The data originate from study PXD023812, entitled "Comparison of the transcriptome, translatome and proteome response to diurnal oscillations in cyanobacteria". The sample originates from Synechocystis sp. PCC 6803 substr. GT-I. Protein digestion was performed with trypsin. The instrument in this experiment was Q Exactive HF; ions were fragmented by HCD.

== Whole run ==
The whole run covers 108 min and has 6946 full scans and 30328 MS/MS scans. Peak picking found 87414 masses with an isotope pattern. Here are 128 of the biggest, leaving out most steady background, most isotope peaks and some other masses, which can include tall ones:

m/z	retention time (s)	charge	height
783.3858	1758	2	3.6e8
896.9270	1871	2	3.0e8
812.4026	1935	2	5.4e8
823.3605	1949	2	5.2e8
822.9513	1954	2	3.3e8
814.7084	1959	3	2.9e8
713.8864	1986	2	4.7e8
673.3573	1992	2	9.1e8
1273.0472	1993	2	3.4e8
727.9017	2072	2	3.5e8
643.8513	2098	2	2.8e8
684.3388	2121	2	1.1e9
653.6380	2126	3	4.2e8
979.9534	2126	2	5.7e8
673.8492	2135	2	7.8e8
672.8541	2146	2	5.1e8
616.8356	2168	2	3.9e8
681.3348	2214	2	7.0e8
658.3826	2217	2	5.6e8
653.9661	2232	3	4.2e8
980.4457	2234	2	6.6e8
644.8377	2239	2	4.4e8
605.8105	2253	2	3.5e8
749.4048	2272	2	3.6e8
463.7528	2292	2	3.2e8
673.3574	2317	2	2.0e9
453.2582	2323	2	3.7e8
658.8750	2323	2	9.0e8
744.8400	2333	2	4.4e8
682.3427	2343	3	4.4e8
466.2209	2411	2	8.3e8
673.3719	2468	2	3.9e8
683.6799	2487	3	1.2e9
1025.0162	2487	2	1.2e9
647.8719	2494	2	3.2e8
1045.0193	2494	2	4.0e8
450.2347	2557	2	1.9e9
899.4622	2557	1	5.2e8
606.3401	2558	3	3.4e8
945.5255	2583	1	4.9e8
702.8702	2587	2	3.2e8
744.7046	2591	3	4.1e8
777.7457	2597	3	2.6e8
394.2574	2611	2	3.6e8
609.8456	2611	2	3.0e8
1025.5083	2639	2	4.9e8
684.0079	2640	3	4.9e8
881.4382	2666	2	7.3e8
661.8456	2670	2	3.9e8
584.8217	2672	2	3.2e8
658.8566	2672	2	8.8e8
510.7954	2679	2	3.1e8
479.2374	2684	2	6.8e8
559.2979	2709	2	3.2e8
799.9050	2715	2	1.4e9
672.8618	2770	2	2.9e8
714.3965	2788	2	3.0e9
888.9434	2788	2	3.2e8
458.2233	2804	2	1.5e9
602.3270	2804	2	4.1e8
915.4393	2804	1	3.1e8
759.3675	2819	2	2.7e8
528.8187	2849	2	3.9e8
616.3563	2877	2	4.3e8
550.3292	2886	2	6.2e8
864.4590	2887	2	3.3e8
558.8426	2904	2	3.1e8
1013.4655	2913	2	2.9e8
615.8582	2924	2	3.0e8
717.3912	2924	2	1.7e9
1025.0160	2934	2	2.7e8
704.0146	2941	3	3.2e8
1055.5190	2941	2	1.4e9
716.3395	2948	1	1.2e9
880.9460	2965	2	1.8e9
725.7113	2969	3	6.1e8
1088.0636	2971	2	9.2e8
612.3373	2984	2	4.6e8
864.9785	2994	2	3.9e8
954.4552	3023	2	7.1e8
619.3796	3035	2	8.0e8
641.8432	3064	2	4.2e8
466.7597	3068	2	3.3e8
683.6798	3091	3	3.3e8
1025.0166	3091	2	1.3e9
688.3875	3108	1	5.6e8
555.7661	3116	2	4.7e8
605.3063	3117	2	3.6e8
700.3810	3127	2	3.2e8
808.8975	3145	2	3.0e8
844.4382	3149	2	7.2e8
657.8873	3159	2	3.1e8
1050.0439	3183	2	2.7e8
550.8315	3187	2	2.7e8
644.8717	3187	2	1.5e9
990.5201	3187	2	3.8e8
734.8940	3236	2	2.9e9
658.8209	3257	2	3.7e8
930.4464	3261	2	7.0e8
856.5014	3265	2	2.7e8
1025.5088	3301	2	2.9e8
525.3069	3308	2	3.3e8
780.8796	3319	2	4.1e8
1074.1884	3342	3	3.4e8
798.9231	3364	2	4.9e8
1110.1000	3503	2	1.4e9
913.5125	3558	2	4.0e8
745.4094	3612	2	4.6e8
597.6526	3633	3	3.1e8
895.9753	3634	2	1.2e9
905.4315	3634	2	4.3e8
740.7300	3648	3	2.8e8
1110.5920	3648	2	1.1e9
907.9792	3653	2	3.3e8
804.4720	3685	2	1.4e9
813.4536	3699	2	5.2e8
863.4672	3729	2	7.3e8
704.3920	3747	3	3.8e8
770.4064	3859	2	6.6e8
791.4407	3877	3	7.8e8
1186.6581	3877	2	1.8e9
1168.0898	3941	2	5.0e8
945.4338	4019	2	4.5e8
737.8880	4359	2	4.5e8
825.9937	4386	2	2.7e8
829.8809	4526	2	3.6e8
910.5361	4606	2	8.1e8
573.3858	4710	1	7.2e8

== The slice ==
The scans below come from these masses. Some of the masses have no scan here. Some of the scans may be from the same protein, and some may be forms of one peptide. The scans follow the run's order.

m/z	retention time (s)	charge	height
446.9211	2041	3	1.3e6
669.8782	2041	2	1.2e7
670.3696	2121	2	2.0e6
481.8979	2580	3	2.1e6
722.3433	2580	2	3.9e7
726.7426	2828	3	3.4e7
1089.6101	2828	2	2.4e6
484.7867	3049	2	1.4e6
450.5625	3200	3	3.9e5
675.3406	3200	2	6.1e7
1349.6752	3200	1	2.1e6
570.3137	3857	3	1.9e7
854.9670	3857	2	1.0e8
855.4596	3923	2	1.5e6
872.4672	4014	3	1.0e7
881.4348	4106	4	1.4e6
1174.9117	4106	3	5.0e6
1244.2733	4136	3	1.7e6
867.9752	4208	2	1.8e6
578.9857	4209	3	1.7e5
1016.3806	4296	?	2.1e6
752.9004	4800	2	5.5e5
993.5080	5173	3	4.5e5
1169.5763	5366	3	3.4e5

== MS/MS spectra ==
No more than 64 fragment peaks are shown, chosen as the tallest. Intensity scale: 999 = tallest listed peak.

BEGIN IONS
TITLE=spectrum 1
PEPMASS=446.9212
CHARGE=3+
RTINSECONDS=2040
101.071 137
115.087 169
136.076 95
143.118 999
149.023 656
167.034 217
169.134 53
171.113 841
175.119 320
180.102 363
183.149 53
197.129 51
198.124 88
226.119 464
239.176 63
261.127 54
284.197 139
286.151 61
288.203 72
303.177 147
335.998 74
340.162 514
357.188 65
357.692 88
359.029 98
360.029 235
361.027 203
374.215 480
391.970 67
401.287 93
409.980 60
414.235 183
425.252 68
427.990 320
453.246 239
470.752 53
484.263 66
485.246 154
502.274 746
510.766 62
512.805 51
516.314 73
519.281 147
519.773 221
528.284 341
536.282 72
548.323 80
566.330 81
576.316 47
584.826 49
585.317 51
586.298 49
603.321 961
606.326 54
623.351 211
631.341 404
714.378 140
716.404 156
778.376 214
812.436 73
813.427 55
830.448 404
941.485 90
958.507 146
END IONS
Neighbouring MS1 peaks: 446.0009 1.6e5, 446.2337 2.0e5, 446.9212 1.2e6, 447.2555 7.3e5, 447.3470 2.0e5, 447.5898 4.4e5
Proposed peptides:
* AVLPQNLTQAQR - 0.99
Assigned peaks: 101.07 (immonium Q), 143.12 (a2), 171.11 (b2), 175.12 (y1), 198.12 (int(PQ-CO)), 226.12 (int(PQ)), 284.20 (b3), 286.15 (y2-NH3), 303.18 (y2), 340.16 (int(PQN)), 357.19 (y3-NH3), 374.22 (y3), 414.24 (int(LTQA)), 453.25 (int(LPQN)), 470.75 (y8-H2O++), 484.26 (y4-H2O), 485.25 (y4-NH3), 502.27 (y4), 519.28 (y9-H2O++), 519.77 (y9-NH3++), 528.28 (y9++), 576.32 (y10-NH3++), 584.83 (y10++), 585.32 (y5-H2O), 586.30 (y5-NH3), 603.32 (y5), 606.33 (b6-NH3), 623.35 (b6), 716.40 (y6), 812.44 (y7-H2O), 813.43 (y7-NH3), 830.45 (y7), 941.49 (y8-NH3), 958.51 (y8)

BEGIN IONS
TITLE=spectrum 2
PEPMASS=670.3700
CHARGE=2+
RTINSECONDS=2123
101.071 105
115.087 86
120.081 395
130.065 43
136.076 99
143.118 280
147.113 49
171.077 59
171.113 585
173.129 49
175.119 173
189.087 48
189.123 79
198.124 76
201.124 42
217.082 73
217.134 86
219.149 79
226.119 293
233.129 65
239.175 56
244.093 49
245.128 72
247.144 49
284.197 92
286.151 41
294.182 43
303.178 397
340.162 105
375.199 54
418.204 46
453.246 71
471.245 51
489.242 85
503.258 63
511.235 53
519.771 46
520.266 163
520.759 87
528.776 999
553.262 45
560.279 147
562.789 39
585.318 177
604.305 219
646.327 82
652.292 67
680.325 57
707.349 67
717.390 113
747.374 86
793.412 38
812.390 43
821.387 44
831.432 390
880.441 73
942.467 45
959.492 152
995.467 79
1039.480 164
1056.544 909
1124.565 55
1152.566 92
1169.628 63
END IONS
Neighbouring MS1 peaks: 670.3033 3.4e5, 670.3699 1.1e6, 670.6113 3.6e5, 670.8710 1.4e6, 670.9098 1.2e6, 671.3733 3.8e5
Compared with scan 1, this peptide measures about 0.98 Da heavier. Shared peaks include that scan's b2, b3 and y1. Shifted by that mass: that scan's y3 to 375.20, y4 to 503.26, y5 to 604.31, y6 to 717.39, y7 to 831.43.
Proposed peptides:
* AVLPQNLTQAQ[+0.9840]R - 0.55
* AVLPQNLTQ[+0.9840]AQR - 0.30
* something else - 0.15
The site of the modification is ambiguous.
Assigned peaks (top candidate): 101.07 (immonium Q), 143.12 (a2), 171.11 (b2), 175.12 (y1), 198.12 (int(PQ-CO)), 226.12 (int(PQ)), 284.20 (b3), 286.15 (y2-H2O), 340.16 (int(PQN)), 375.20 (y3), 453.25 (int(LPQN)), 471.25 (y8-H2O++), 503.26 (y4), 519.77 (y9-H2O++), 520.27 (y9-NH3++), 528.78 (y9++), 585.32 (y10++), 604.31 (y5), 717.39 (y6), 831.43 (y7), 942.47 (y8-NH3), 959.49 (y8), 1056.54 (y9), 1169.63 (y10)

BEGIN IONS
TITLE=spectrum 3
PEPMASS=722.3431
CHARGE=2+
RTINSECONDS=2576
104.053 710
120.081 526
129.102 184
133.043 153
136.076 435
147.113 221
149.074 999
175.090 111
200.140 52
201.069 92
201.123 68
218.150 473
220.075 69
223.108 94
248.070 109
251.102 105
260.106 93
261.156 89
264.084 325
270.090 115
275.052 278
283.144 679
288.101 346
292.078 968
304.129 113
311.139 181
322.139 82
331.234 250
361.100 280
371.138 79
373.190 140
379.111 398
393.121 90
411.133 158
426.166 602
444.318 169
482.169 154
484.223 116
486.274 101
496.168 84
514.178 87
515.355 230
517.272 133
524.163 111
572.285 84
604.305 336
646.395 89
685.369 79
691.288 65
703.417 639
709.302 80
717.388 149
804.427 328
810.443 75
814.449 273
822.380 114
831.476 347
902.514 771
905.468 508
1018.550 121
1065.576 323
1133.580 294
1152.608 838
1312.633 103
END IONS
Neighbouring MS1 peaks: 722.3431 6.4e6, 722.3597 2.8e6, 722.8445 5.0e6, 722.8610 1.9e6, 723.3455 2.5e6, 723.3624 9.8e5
Proposed peptides:
* MC[+57.0215]SYAQGMALIAK - 0.99
Assigned peaks: 104.05 (immonium M), 129.10 (y1-H2O), 133.04 (immonium C(cam)), 136.08 (immonium Y), 147.11 (y1), 200.14 (y2-H2O), 201.12 (y2-NH3), 218.15 (y2), 220.08 (int(C[+57.0215]S-CO)), 223.11 (int(SY-CO)), 248.07 (int(C[+57.0215]S)), 251.10 (int(SY)), 260.11 (int(GMA)), 264.08 (a2), 292.08 (b2), 304.13 (int(SYA-H2O)), 322.14 (int(SYA)), 331.23 (y3), 361.10 (b3-H2O), 373.19 (int(GMAL)), 379.11 (b3), 393.12 (int(C[+57.0215]SY-H2O)), 411.13 (int(C[+57.0215]SY)), 444.32 (y4), 482.17 (int(C[+57.0215]SYA)), 515.36 (y5), 524.16 (b4-H2O), 646.40 (y6), 703.42 (y7), 814.45 (y8-NH3), 831.48 (y8), 902.51 (y9), 1065.58 (y10), 1152.61 (y11), 1312.63 (y12)

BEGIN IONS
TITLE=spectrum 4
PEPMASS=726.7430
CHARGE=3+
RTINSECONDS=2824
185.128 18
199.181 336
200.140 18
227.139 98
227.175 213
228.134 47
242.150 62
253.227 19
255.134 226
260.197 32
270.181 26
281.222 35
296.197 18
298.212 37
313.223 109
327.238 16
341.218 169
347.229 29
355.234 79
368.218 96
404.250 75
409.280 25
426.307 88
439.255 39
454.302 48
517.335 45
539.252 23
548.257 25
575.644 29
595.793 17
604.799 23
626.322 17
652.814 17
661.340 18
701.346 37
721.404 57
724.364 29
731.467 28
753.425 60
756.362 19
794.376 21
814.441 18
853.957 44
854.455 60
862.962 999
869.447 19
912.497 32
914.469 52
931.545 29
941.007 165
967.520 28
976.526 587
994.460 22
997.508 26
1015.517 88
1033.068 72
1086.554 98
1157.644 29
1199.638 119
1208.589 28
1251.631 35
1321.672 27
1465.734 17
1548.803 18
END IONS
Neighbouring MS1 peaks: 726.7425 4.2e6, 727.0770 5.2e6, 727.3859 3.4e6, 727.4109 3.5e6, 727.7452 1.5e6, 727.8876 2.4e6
Proposed peptides:
* ILAGVPADRQPEAETLLGSIK - 0.99
Assigned peaks: 185.13 (int(LA)), 199.18 (a2), 227.18 (b2), 228.13 (int(AGV)), 242.15 (int(LAG)), 260.20 (y2), 298.21 (b3), 327.24 (a4), 341.22 (int(LAGV)), 347.23 (y3), 355.23 (b4), 404.25 (y4), 426.31 (a5), 454.30 (b5), 517.34 (y5), 721.40 (y13++), 731.47 (y7), 814.44 (y15++), 853.96 (y16-H2O++), 854.46 (y16-NH3++), 862.96 (y16++), 912.50 (y17++), 931.55 (y9), 941.01 (y18++), 967.52 (y19-H2O++), 976.53 (y19++), 1033.07 (y20++), 1157.64 (y11), 1548.80 (b15)

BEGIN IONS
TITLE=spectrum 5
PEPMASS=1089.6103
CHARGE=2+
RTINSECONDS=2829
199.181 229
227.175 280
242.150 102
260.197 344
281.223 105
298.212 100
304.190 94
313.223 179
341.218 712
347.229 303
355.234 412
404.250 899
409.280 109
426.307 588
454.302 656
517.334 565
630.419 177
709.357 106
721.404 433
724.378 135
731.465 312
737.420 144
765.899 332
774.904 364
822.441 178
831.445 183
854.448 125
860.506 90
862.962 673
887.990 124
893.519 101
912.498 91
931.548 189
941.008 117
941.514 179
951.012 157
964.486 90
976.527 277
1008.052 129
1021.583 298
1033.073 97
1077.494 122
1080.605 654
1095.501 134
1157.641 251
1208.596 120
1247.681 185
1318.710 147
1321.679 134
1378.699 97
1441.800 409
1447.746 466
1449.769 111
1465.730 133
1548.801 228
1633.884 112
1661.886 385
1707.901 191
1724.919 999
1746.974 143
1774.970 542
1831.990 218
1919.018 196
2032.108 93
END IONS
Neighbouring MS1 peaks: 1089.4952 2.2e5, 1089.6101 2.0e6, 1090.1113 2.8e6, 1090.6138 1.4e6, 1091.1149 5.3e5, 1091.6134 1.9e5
Same neutral mass as scan 4, at another charge and at about the same time. The peaks in common include scan 4's y9, y11, y13++, y16++, y17++, y18++, y19++ and y20++.
Proposed peptides:
* ILAGVPADRQPEAETLLGSIK - 0.99
Assigned peaks: 199.18 (a2), 227.18 (b2), 242.15 (int(LAG)), 260.20 (y2), 298.21 (b3), 341.22 (int(LAGV)), 347.23 (y3), 355.23 (b4), 404.25 (y4), 426.31 (a5), 454.30 (b5), 517.33 (y5), 630.42 (y6), 721.40 (y13++), 724.38 (b14++), 731.47 (y7), 737.42 (b8), 765.90 (b15-H2O++), 774.90 (b15++), 822.44 (b16-H2O++), 831.45 (b16++), 854.45 (y16-NH3++), 860.51 (y8), 862.96 (y16++), 887.99 (b17++), 893.52 (b9), 912.50 (y17++), 931.55 (y9), 941.01 (y18++), 941.51 (y18++ isotope), 951.01 (b19-H2O++), 976.53 (y19++), 1008.05 (b20-NH3++), 1021.58 (b10), 1033.07 (y20++), 1080.61 (parent-H2O++), 1157.64 (y11), 1247.68 (b12), 1318.71 (b13), 1441.80 (y13), 1447.75 (b14), 1548.80 (b15), 1633.88 (a16), 1661.89 (b16), 1707.90 (y16-NH3), 1724.92 (y16), 1746.97 (a17), 1774.97 (b17), 1831.99 (b18), 1919.02 (b19), 2032.11 (b20)

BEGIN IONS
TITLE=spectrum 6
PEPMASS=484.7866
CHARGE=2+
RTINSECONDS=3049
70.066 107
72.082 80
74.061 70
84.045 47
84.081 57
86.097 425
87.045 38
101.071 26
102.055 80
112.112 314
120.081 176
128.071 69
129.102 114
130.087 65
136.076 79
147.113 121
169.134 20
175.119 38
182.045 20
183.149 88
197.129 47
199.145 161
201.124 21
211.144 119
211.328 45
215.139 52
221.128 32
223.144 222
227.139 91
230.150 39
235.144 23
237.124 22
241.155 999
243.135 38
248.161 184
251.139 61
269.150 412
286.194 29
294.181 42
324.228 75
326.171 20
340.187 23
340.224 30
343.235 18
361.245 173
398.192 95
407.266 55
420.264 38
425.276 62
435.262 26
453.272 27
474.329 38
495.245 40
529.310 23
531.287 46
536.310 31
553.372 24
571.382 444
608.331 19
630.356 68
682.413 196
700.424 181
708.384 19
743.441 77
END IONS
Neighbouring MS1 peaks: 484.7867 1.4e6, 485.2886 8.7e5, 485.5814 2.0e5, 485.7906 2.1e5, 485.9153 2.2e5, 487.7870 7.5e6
Proposed peptides:
* [+26.0157]-ELEPILTK - 0.80
* something else - 0.20
Assigned peaks: 70.07 (immonium P), 74.06 (immonium T), 84.05 (immonium E-H2O), 84.08 (immonium K-NH3), 86.10 (immonium L/I), 102.06 (immonium E), 128.07 (a1), 129.10 (y1-H2O), 130.09 (y1-NH3), 147.11 (y1), 183.15 (int(PI-CO)), 197.13 (int(LT-H2O)), 211.14 (int(PI)), 215.14 (int(LT)), 230.15 (y2-H2O), 241.16 (a2), 243.14 (int(LE)), 248.16 (y2), 251.14 (b2-H2O), 269.15 (b2), 286.19 (y5++), 324.23 (int(PIL)), 340.19 (int(LEP)), 343.24 (y3-H2O), 361.25 (y3), 398.19 (b3), 425.28 (int(PILT)), 453.27 (int(LEPI)), 474.33 (y4), 495.25 (b4), 553.37 (y5-H2O), 571.38 (y5), 608.33 (b5), 682.41 (y6-H2O), 700.42 (y6)

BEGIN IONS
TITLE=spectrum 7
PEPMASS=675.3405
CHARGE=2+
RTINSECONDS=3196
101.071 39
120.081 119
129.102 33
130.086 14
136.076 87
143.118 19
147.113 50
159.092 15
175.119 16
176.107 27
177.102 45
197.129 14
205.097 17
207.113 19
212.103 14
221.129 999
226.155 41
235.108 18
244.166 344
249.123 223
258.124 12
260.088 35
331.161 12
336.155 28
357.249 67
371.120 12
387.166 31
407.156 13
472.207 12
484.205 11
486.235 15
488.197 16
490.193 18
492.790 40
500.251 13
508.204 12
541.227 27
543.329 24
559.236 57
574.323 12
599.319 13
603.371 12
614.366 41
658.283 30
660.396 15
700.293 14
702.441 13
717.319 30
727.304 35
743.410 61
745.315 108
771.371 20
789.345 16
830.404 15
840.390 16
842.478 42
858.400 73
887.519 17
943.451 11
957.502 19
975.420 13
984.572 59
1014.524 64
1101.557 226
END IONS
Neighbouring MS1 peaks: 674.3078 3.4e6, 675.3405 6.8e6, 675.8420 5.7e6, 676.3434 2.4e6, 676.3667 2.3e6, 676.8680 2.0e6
Proposed peptides:
* TFSGDVEAWIPK - 0.99
Assigned peaks: 120.08 (immonium F), 129.10 (y1-H2O), 130.09 (y1-NH3), 147.11 (y1), 159.09 (immonium W), 207.11 (int(FS-CO)), 221.13 (a2), 226.16 (y2-H2O), 235.11 (int(FS)), 244.17 (y2), 249.12 (b2), 258.12 (int(AW)), 260.09 (int(SGD)), 336.16 (b3), 357.25 (y3), 387.17 (int(EAW)), 407.16 (int(FSGD)), 486.24 (int(VEAW)), 490.19 (b5-H2O), 500.25 (int(EAWI)), 508.20 (b5), 543.33 (y4), 614.37 (y5), 743.41 (y6), 789.35 (b8-H2O), 842.48 (y7), 957.50 (y8), 975.42 (b9-H2O), 1014.52 (y9), 1101.56 (y10)

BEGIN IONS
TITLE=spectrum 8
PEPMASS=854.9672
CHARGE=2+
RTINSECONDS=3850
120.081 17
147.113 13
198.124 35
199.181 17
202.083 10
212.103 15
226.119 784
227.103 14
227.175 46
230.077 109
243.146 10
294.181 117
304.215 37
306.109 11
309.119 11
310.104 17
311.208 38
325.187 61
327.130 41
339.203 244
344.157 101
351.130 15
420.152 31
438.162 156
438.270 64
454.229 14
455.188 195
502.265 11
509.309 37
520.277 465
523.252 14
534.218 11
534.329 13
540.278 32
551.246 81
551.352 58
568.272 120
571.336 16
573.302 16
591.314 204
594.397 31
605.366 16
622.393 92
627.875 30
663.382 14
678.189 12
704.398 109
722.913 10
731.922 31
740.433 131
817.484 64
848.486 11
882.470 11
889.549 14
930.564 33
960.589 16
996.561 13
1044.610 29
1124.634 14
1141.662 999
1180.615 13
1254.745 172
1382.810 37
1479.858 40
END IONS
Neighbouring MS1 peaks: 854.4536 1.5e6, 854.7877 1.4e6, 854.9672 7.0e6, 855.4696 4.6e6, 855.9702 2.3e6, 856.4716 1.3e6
Proposed peptides:
* DNPQLPNLLLAPEFK - 0.99
Assigned peaks: 120.08 (immonium F), 147.11 (y1), 198.12 (int(PQ-CO)), 199.18 (int(LL-CO)), 202.08 (a2), 212.10 (int(NP)), 226.12 (int(PQ)), 227.10 (int(PE)), 227.18 (int(LL)), 230.08 (b2), 294.18 (y2), 309.12 (b3-H2O), 310.10 (b3-NH3), 325.19 (int(LPN)), 327.13 (b3), 339.20 (int(PQL)), 438.16 (b4-NH3), 438.27 (int(LPNL)), 455.19 (b4), 502.27 (y4-H2O), 520.28 (y4), 540.28 (a5), 551.25 (b5-NH3), 551.35 (int(PNLLL)), 568.27 (b5), 571.34 (y10++), 573.30 (y5-H2O), 591.31 (y5), 622.39 (int(PNLLLA)), 627.88 (y11++), 663.38 (int(PQLPNL)), 704.40 (y6), 731.92 (y13-NH3++), 740.43 (y13++), 817.48 (y7), 930.56 (y8), 1044.61 (y9), 1124.63 (y10-NH3), 1141.66 (y10), 1254.75 (y11), 1382.81 (y12), 1479.86 (y13)

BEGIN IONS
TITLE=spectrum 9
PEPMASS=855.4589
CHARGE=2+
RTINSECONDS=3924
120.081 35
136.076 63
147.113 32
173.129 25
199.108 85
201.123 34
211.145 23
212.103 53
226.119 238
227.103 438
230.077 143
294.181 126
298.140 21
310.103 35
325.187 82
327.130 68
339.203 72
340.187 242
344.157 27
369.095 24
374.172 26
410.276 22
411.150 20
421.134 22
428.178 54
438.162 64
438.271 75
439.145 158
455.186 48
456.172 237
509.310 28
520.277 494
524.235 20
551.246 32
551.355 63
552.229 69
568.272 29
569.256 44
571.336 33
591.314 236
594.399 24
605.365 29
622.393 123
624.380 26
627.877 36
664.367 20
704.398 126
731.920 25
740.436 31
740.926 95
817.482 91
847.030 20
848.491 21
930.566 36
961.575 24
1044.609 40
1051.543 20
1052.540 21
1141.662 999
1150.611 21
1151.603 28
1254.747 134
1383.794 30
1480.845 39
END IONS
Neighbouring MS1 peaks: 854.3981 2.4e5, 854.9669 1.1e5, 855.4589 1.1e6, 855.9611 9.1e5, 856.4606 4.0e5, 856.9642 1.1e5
Against scan 8, this peptide measures about 0.98 Da heavier. Shared peaks include scan 8's y6, y7, y8, y9, y10, y10++, y11 and y11++. Shifted by that mass, divided by the ion's charge: scan 8's b4 to 456.17, b5 to 569.26, y12 to 1383.79, y13 to 1480.85, y13++ to 740.93.
Proposed peptides:
* DNPQ[+0.9840]LPNLLLAPEFK - 0.99
Assigned peaks: 120.08 (immonium F), 147.11 (y1), 199.11 (int(PQ[+0.9840]-CO)), 211.15 (int(LP)), 212.10 (int(NP)), 227.10 (int(PQ[+0.9840])), 230.08 (b2), 294.18 (y2), 298.14 (int(APE)), 310.10 (b3-NH3), 325.19 (int(LPN)), 327.13 (b3), 340.19 (int(PQ[+0.9840]L)), 374.17 (int(PEF)), 428.18 (a4), 438.16 (b4-H2O), 438.27 (int(LPNL)), 439.15 (b4-NH3), 456.17 (b4), 520.28 (y4), 551.25 (b5-H2O), 551.36 (int(PNLLL)), 552.23 (b5-NH3), 569.26 (b5), 571.34 (y10++), 591.31 (y5), 622.39 (int(PNLLLA)), 627.88 (y11++), 664.37 (int(PQ[+0.9840]LPNL)), 704.40 (y6), 731.92 (y13-H2O++), 740.93 (y13++), 817.48 (y7), 930.57 (y8), 1044.61 (y9), 1141.66 (y10), 1254.75 (y11), 1383.79 (y12), 1480.85 (y13)

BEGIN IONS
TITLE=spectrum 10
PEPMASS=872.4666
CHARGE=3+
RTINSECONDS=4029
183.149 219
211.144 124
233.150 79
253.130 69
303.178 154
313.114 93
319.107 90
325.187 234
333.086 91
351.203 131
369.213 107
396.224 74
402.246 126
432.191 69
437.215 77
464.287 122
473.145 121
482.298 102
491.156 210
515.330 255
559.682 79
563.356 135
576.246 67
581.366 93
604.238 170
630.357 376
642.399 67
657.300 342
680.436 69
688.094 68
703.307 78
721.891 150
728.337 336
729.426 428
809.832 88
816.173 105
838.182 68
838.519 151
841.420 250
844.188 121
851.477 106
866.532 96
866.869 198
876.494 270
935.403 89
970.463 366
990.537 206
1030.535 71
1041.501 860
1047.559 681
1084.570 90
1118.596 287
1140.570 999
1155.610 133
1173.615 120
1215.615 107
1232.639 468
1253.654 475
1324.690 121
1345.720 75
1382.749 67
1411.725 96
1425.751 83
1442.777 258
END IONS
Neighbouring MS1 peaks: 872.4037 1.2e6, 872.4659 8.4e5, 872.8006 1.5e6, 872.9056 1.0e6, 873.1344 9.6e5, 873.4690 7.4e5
Proposed peptides:
* GPLTIVVDGYSAPINAGNFVDLVQR - 0.99
Assigned peaks: 183.15 (int(PL-CO)), 211.14 (int(PL)), 303.18 (y2), 325.19 (int(PIN)), 351.20 (b4-H2O), 369.21 (b4), 396.22 (int(APIN)), 402.25 (y3), 464.29 (b5-H2O), 482.30 (b5), 515.33 (y4), 563.36 (b6-H2O), 581.37 (b6), 630.36 (y5), 680.44 (b7), 721.89 (y13++), 729.43 (y6), 876.49 (y7), 990.54 (y8), 1030.54 (y9-NH3), 1047.56 (y9), 1084.57 (b11-H2O), 1118.60 (y10), 1155.61 (b12-H2O), 1173.62 (b12), 1215.62 (y11-NH3), 1232.64 (y11), 1345.72 (y12), 1425.75 (y13-NH3), 1442.78 (y13)
Likely interfering peptide: GDC[+57.0215]SAIVAEIAGYFDR (2+), giving 333.09 (b3), 437.22 (y3), 491.16 (b5), 604.24 (b6), 657.30 (y5), 703.31 (b7), 728.34 (y6), 841.42 (y7), 970.46 (y8), 1041.50 (y9), 1140.57 (y10), 1253.65 (y11), 1324.69 (y12), 1411.73 (y13)

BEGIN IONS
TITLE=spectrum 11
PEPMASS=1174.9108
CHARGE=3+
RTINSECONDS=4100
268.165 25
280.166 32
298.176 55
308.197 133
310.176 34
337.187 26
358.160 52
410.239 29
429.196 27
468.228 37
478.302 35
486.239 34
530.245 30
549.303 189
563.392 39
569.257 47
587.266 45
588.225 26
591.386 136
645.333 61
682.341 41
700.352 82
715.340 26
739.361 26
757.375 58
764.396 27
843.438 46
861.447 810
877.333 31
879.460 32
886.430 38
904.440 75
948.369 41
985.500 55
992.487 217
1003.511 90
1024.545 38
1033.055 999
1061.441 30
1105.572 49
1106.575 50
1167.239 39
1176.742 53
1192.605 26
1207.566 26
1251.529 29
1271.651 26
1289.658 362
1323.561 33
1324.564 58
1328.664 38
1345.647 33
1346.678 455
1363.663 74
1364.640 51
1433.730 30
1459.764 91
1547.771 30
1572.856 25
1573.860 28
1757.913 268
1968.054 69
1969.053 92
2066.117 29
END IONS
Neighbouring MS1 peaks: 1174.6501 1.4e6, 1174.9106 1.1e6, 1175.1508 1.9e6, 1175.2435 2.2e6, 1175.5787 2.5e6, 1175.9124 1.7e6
Proposed peptides:
* DLEATGLGFVGM[+15.9949]GVSGGEEGALLGPSLMPGGTPAAYK - 0.99
Assigned peaks: 268.17 (int(LGP)), 280.17 (int(PSL-H2O)), 298.18 (int(PSL)), 310.18 (y2), 358.16 (b3), 429.20 (b4), 530.25 (b5), 549.30 (y5), 569.26 (b6-H2O), 587.27 (b6), 645.33 (y13++), 682.34 (b7-H2O), 700.35 (b7), 739.36 (b8-H2O), 757.38 (b8), 764.40 (y8), 843.44 (y9-H2O), 861.45 (y9), 886.43 (b9-H2O), 904.44 (b9), 985.50 (b10-H2O), 992.49 (y10), 1003.51 (b10), 1105.57 (y11), 1192.61 (y12), 1207.57 (b12), 1271.65 (y13-H2O), 1289.66 (y13), 1328.66 (y14-H2O), 1345.65 (b14-H2O), 1346.68 (y14), 1363.66 (b14), 1459.76 (y15), 1547.77 (y33++), 1572.86 (y16)
Likely interfering peptide: LGIPPLPLNAQQTTELC[+57.0215]ELLK (2+), giving 478.30 (b5), 591.39 (b6), 1106.58 (y9), 1433.73 (y12), 1573.86 (b15), 1757.91 (y15), 1968.05 (y17)

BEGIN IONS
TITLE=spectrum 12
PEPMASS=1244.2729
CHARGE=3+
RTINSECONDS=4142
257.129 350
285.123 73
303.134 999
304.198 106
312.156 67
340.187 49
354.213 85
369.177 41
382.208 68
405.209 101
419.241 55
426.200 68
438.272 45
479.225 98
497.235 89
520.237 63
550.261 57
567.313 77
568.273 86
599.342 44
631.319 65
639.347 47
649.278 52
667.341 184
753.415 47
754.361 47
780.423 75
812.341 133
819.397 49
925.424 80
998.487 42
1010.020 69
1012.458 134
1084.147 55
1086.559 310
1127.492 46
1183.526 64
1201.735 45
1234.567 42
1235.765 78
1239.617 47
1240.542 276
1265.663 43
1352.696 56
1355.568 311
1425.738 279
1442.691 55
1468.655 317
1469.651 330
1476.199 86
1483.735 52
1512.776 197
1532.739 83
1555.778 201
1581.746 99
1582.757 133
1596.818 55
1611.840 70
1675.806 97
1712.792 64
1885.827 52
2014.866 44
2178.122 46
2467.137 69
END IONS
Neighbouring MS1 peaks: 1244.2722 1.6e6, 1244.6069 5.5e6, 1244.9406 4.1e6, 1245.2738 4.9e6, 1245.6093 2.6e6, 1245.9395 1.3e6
Proposed peptides:
* AGGPVDAVIN[+0.9840]ELKPLLEEGDMIIDGGNSLYEDTER - 0.75
* something else - 0.25
Assigned peaks: 312.16 (int(PVD)), 354.21 (a5), 369.18 (int(GPVD)), 382.21 (b5), 405.21 (y3), 479.23 (b6-H2O), 497.24 (b6), 520.24 (y4), 550.26 (b7-H2O), 568.27 (b7), 639.35 (a8), 649.28 (y5), 667.34 (b8), 780.42 (b9), 812.34 (y6), 925.42 (y7), 1010.02 (b20++), 1012.46 (y8), 1183.53 (y10), 1240.54 (y11), 1265.66 (b13), 1355.57 (y12), 1468.66 (y13), 1469.65 (y13 isotope), 1476.20 (y26++), 1532.74 (y27++), 1581.75 (y14), 1582.76 (y14 isotope), 1712.79 (y15)

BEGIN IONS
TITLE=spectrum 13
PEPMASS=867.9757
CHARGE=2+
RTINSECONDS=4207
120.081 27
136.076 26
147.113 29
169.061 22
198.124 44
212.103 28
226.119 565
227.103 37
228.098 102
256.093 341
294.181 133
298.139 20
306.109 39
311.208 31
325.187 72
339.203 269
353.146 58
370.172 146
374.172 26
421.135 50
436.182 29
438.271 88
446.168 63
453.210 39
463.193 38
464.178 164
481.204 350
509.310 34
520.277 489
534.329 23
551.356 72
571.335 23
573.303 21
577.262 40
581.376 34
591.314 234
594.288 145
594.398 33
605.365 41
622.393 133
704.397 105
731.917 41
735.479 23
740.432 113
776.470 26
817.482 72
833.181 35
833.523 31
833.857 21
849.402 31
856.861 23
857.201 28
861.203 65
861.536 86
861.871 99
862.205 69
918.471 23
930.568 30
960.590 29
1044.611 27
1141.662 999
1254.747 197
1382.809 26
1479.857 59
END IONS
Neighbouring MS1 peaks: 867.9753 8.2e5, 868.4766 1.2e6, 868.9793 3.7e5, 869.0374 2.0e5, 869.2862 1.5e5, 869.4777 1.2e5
Relative to scan 8, this peptide measures about 26.02 Da heavier. The peaks in common include scan 8's y8, y9, y10, y10++, y11, y12, y13 and y13++. Moved by the same mass: that scan's b2 to 256.09, b3 to 353.15, b4 to 481.20, b5 to 594.29.
Proposed peptides:
* [+26.0157]-DNPQLPNLLLAPEFK - 0.85
* something else - 0.15
Assigned peaks: 120.08 (immonium F), 147.11 (y1), 198.12 (int(PQ-CO)), 212.10 (int(NP)), 226.12 (int(PQ)), 227.10 (int(PE)), 228.10 (a2), 256.09 (b2), 294.18 (y2), 298.14 (int(APE)), 325.19 (int(LPN)), 339.20 (int(PQL)), 353.15 (b3), 374.17 (int(PEF)), 438.27 (int(LPNL)), 453.21 (a4), 463.19 (b4-H2O), 464.18 (b4-NH3), 481.20 (b4), 520.28 (y4), 551.36 (int(PNLLL)), 571.34 (y10++), 573.30 (y5-H2O), 577.26 (b5-NH3), 591.31 (y5), 594.29 (b5), 622.39 (int(PNLLLA)), 704.40 (y6), 731.92 (y13-NH3++), 740.43 (y13++), 817.48 (y7), 918.47 (b8), 930.57 (y8), 1044.61 (y9), 1141.66 (y10), 1254.75 (y11), 1382.81 (y12), 1479.86 (y13)

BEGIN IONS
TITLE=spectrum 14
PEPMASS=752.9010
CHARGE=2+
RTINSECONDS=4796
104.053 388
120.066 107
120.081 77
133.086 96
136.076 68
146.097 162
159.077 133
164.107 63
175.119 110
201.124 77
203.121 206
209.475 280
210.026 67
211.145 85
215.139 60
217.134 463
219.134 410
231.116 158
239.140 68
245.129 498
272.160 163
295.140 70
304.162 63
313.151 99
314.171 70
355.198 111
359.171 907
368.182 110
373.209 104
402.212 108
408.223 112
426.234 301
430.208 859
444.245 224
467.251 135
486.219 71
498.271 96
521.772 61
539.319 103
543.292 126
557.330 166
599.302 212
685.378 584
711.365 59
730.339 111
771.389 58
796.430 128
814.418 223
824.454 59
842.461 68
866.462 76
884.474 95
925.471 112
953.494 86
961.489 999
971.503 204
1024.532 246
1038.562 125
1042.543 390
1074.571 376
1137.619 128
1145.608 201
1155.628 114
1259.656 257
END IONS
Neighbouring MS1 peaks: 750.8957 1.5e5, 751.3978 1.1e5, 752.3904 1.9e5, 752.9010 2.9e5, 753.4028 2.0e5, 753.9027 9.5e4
Proposed peptides:
* SALTAIGDLEALMVT - 0.99
Assigned peaks: 104.05 (immonium M), 120.07 (y1), 159.08 (b2), 201.12 (y2-H2O), 219.13 (y2), 272.16 (b3), 314.17 (int(LEA)), 355.20 (b4-H2O), 373.21 (b4), 426.23 (b5-H2O), 444.25 (b5), 539.32 (b6-H2O), 557.33 (b6), 711.37 (b8-H2O), 824.45 (b9-H2O), 842.46 (b9), 953.49 (b10-H2O), 971.50 (b10), 1024.53 (b11-H2O), 1042.54 (b11), 1137.62 (b12-H2O), 1155.63 (b12)

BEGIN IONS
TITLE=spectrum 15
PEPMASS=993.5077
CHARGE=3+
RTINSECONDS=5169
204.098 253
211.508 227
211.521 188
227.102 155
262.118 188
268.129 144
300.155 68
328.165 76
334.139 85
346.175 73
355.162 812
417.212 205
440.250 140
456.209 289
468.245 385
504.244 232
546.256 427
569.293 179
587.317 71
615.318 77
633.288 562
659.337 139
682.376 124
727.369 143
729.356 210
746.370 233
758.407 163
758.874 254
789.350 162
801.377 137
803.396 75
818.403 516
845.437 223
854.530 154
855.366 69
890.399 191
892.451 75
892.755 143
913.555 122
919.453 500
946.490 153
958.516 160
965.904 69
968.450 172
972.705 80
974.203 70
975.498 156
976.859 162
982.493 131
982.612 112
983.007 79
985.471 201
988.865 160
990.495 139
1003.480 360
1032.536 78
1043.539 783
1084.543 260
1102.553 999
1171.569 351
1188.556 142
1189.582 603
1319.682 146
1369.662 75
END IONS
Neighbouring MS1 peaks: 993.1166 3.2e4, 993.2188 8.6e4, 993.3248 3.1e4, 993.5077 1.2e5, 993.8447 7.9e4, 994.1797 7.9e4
Proposed peptides:
* QAFQGQETLVSPTFAELVLTPEQIFNA - 0.90
Assigned peaks: 204.10 (y2), 328.17 (int(PTF-H2O)), 334.14 (y3-NH3), 346.18 (int(PTF)), 355.16 (int(PEQ)), 417.21 (int(PTFA)), 456.21 (int(TPEQ)), 468.25 (int(PEQI)), 546.26 (int(PTFAE)), 659.34 (int(PTFAEL)), 729.36 (int(PEQIFN)), 789.35 (b7), 801.38 (y7-NH3), 818.40 (y7), 890.40 (b8), 919.45 (y8), 985.47 (b9-H2O), 1003.48 (b9), 1032.54 (y9), 1084.54 (b10-H2O), 1102.55 (b10), 1171.57 (b11-H2O), 1189.58 (b11), 1369.66 (b13-H2O)

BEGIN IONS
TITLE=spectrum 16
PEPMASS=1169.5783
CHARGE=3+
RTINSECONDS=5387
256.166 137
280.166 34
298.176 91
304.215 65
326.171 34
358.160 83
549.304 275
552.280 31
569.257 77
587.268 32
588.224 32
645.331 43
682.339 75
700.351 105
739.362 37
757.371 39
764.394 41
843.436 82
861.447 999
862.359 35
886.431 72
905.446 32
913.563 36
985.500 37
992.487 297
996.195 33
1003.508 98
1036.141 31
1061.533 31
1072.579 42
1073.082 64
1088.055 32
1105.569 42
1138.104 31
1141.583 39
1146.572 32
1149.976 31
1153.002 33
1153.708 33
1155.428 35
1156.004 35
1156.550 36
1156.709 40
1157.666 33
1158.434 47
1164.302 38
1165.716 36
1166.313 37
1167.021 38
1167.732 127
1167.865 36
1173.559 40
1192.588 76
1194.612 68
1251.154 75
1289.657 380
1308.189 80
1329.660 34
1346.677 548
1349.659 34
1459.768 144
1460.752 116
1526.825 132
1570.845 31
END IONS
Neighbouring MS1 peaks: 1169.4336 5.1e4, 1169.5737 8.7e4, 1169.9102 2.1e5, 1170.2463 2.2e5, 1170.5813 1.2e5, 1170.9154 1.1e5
Compared with scan 11, the neutral mass is about 16.00 Da lighter. Shared peaks include scan 11's y8, y9, y10, y11, y13, y13++, y14 and y15.
Proposed peptides:
* DLEATGLGFVGMGVSGGEEGALLGPSLMPGGTPAAYK - 0.90
Assigned peaks: 280.17 (int(PSL-H2O)), 298.18 (int(PSL)), 358.16 (b3), 549.30 (y5), 569.26 (b6-H2O), 587.27 (b6), 645.33 (y13++), 682.34 (b7-H2O), 700.35 (b7), 739.36 (b8-H2O), 757.37 (b8), 764.39 (y8), 843.44 (y9-H2O), 861.45 (y9), 886.43 (b9-H2O), 985.50 (b10-H2O), 992.49 (y10), 1003.51 (b10), 1105.57 (y11), 1173.56 (b12-H2O), 1289.66 (y13), 1329.66 (b14-H2O), 1346.68 (y14), 1459.77 (y15)

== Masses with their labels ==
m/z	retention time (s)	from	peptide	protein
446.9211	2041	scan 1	AVLPQNLTQAQR	gnd
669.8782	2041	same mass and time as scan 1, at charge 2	AVLPQNLTQAQR	gnd
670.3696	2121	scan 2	AVLPQNLTQAQ[+0.9840]R (site uncertain)	gnd
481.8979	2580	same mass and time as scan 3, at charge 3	MC[+57.0215]SYAQGMALIAK	gnd
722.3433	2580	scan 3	MC[+57.0215]SYAQGMALIAK	gnd
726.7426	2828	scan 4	ILAGVPADRQPEAETLLGSIK	sll0408
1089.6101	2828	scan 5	ILAGVPADRQPEAETLLGSIK	sll0408
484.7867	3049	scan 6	[+26.0157]-ELEPILTK (uncertain)	gnd, if the peptide is right
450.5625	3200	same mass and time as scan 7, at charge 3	TFSGDVEAWIPK	gnd
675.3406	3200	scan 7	TFSGDVEAWIPK	gnd
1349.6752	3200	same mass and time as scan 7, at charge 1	TFSGDVEAWIPK	gnd
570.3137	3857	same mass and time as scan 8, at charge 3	DNPQLPNLLLAPEFK	gnd
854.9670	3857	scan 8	DNPQLPNLLLAPEFK	gnd
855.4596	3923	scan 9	DNPQ[+0.9840]LPNLLLAPEFK	gnd
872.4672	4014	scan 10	GPLTIVVDGYSAPINAGNFVDLVQR	sll0408
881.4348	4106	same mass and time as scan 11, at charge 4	DLEATGLGFVGM[+15.9949]GVSGGEEGALLGPSLMPGGTPAAYK	gnd
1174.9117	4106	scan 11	DLEATGLGFVGM[+15.9949]GVSGGEEGALLGPSLMPGGTPAAYK	gnd
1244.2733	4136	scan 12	AGGPVDAVIN[+0.9840]ELKPLLEEGDMIIDGGNSLYEDTER (uncertain)	gnd, if the peptide is right
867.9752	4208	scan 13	[+26.0157]-DNPQLPNLLLAPEFK	gnd
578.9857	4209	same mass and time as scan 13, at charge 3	[+26.0157]-DNPQLPNLLLAPEFK	gnd
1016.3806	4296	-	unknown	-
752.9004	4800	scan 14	SALTAIGDLEALMVT	sll0408
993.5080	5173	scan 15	QAFQGQETLVSPTFAELVLTPEQIFNA	Slr1378 protein (P73158)
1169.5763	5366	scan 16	DLEATGLGFVGMGVSGGEEGALLGPSLMPGGTPAAYK	gnd

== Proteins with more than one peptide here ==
- Scans 1, 2, 3, 7, 8, 9, 11, 13 and 16: 5 peptides of 6-phosphogluconate dehydrogenase, decarboxylating (gnd, P52208). These scans cover residues 122-158, 321-332, 342-354, 392-406 and 446-457 of its 482 residues. Scans 6 and 12 may belong here too.
- Scans 4, 5, 10 and 14: 3 peptides of Putative thylakoid lumen peptidyl-prolyl cis-trans isomerase sll0408 (sll0408, Q55118). These scans cover residues 114-134, 158-172 and 201-225 of its 379 residues.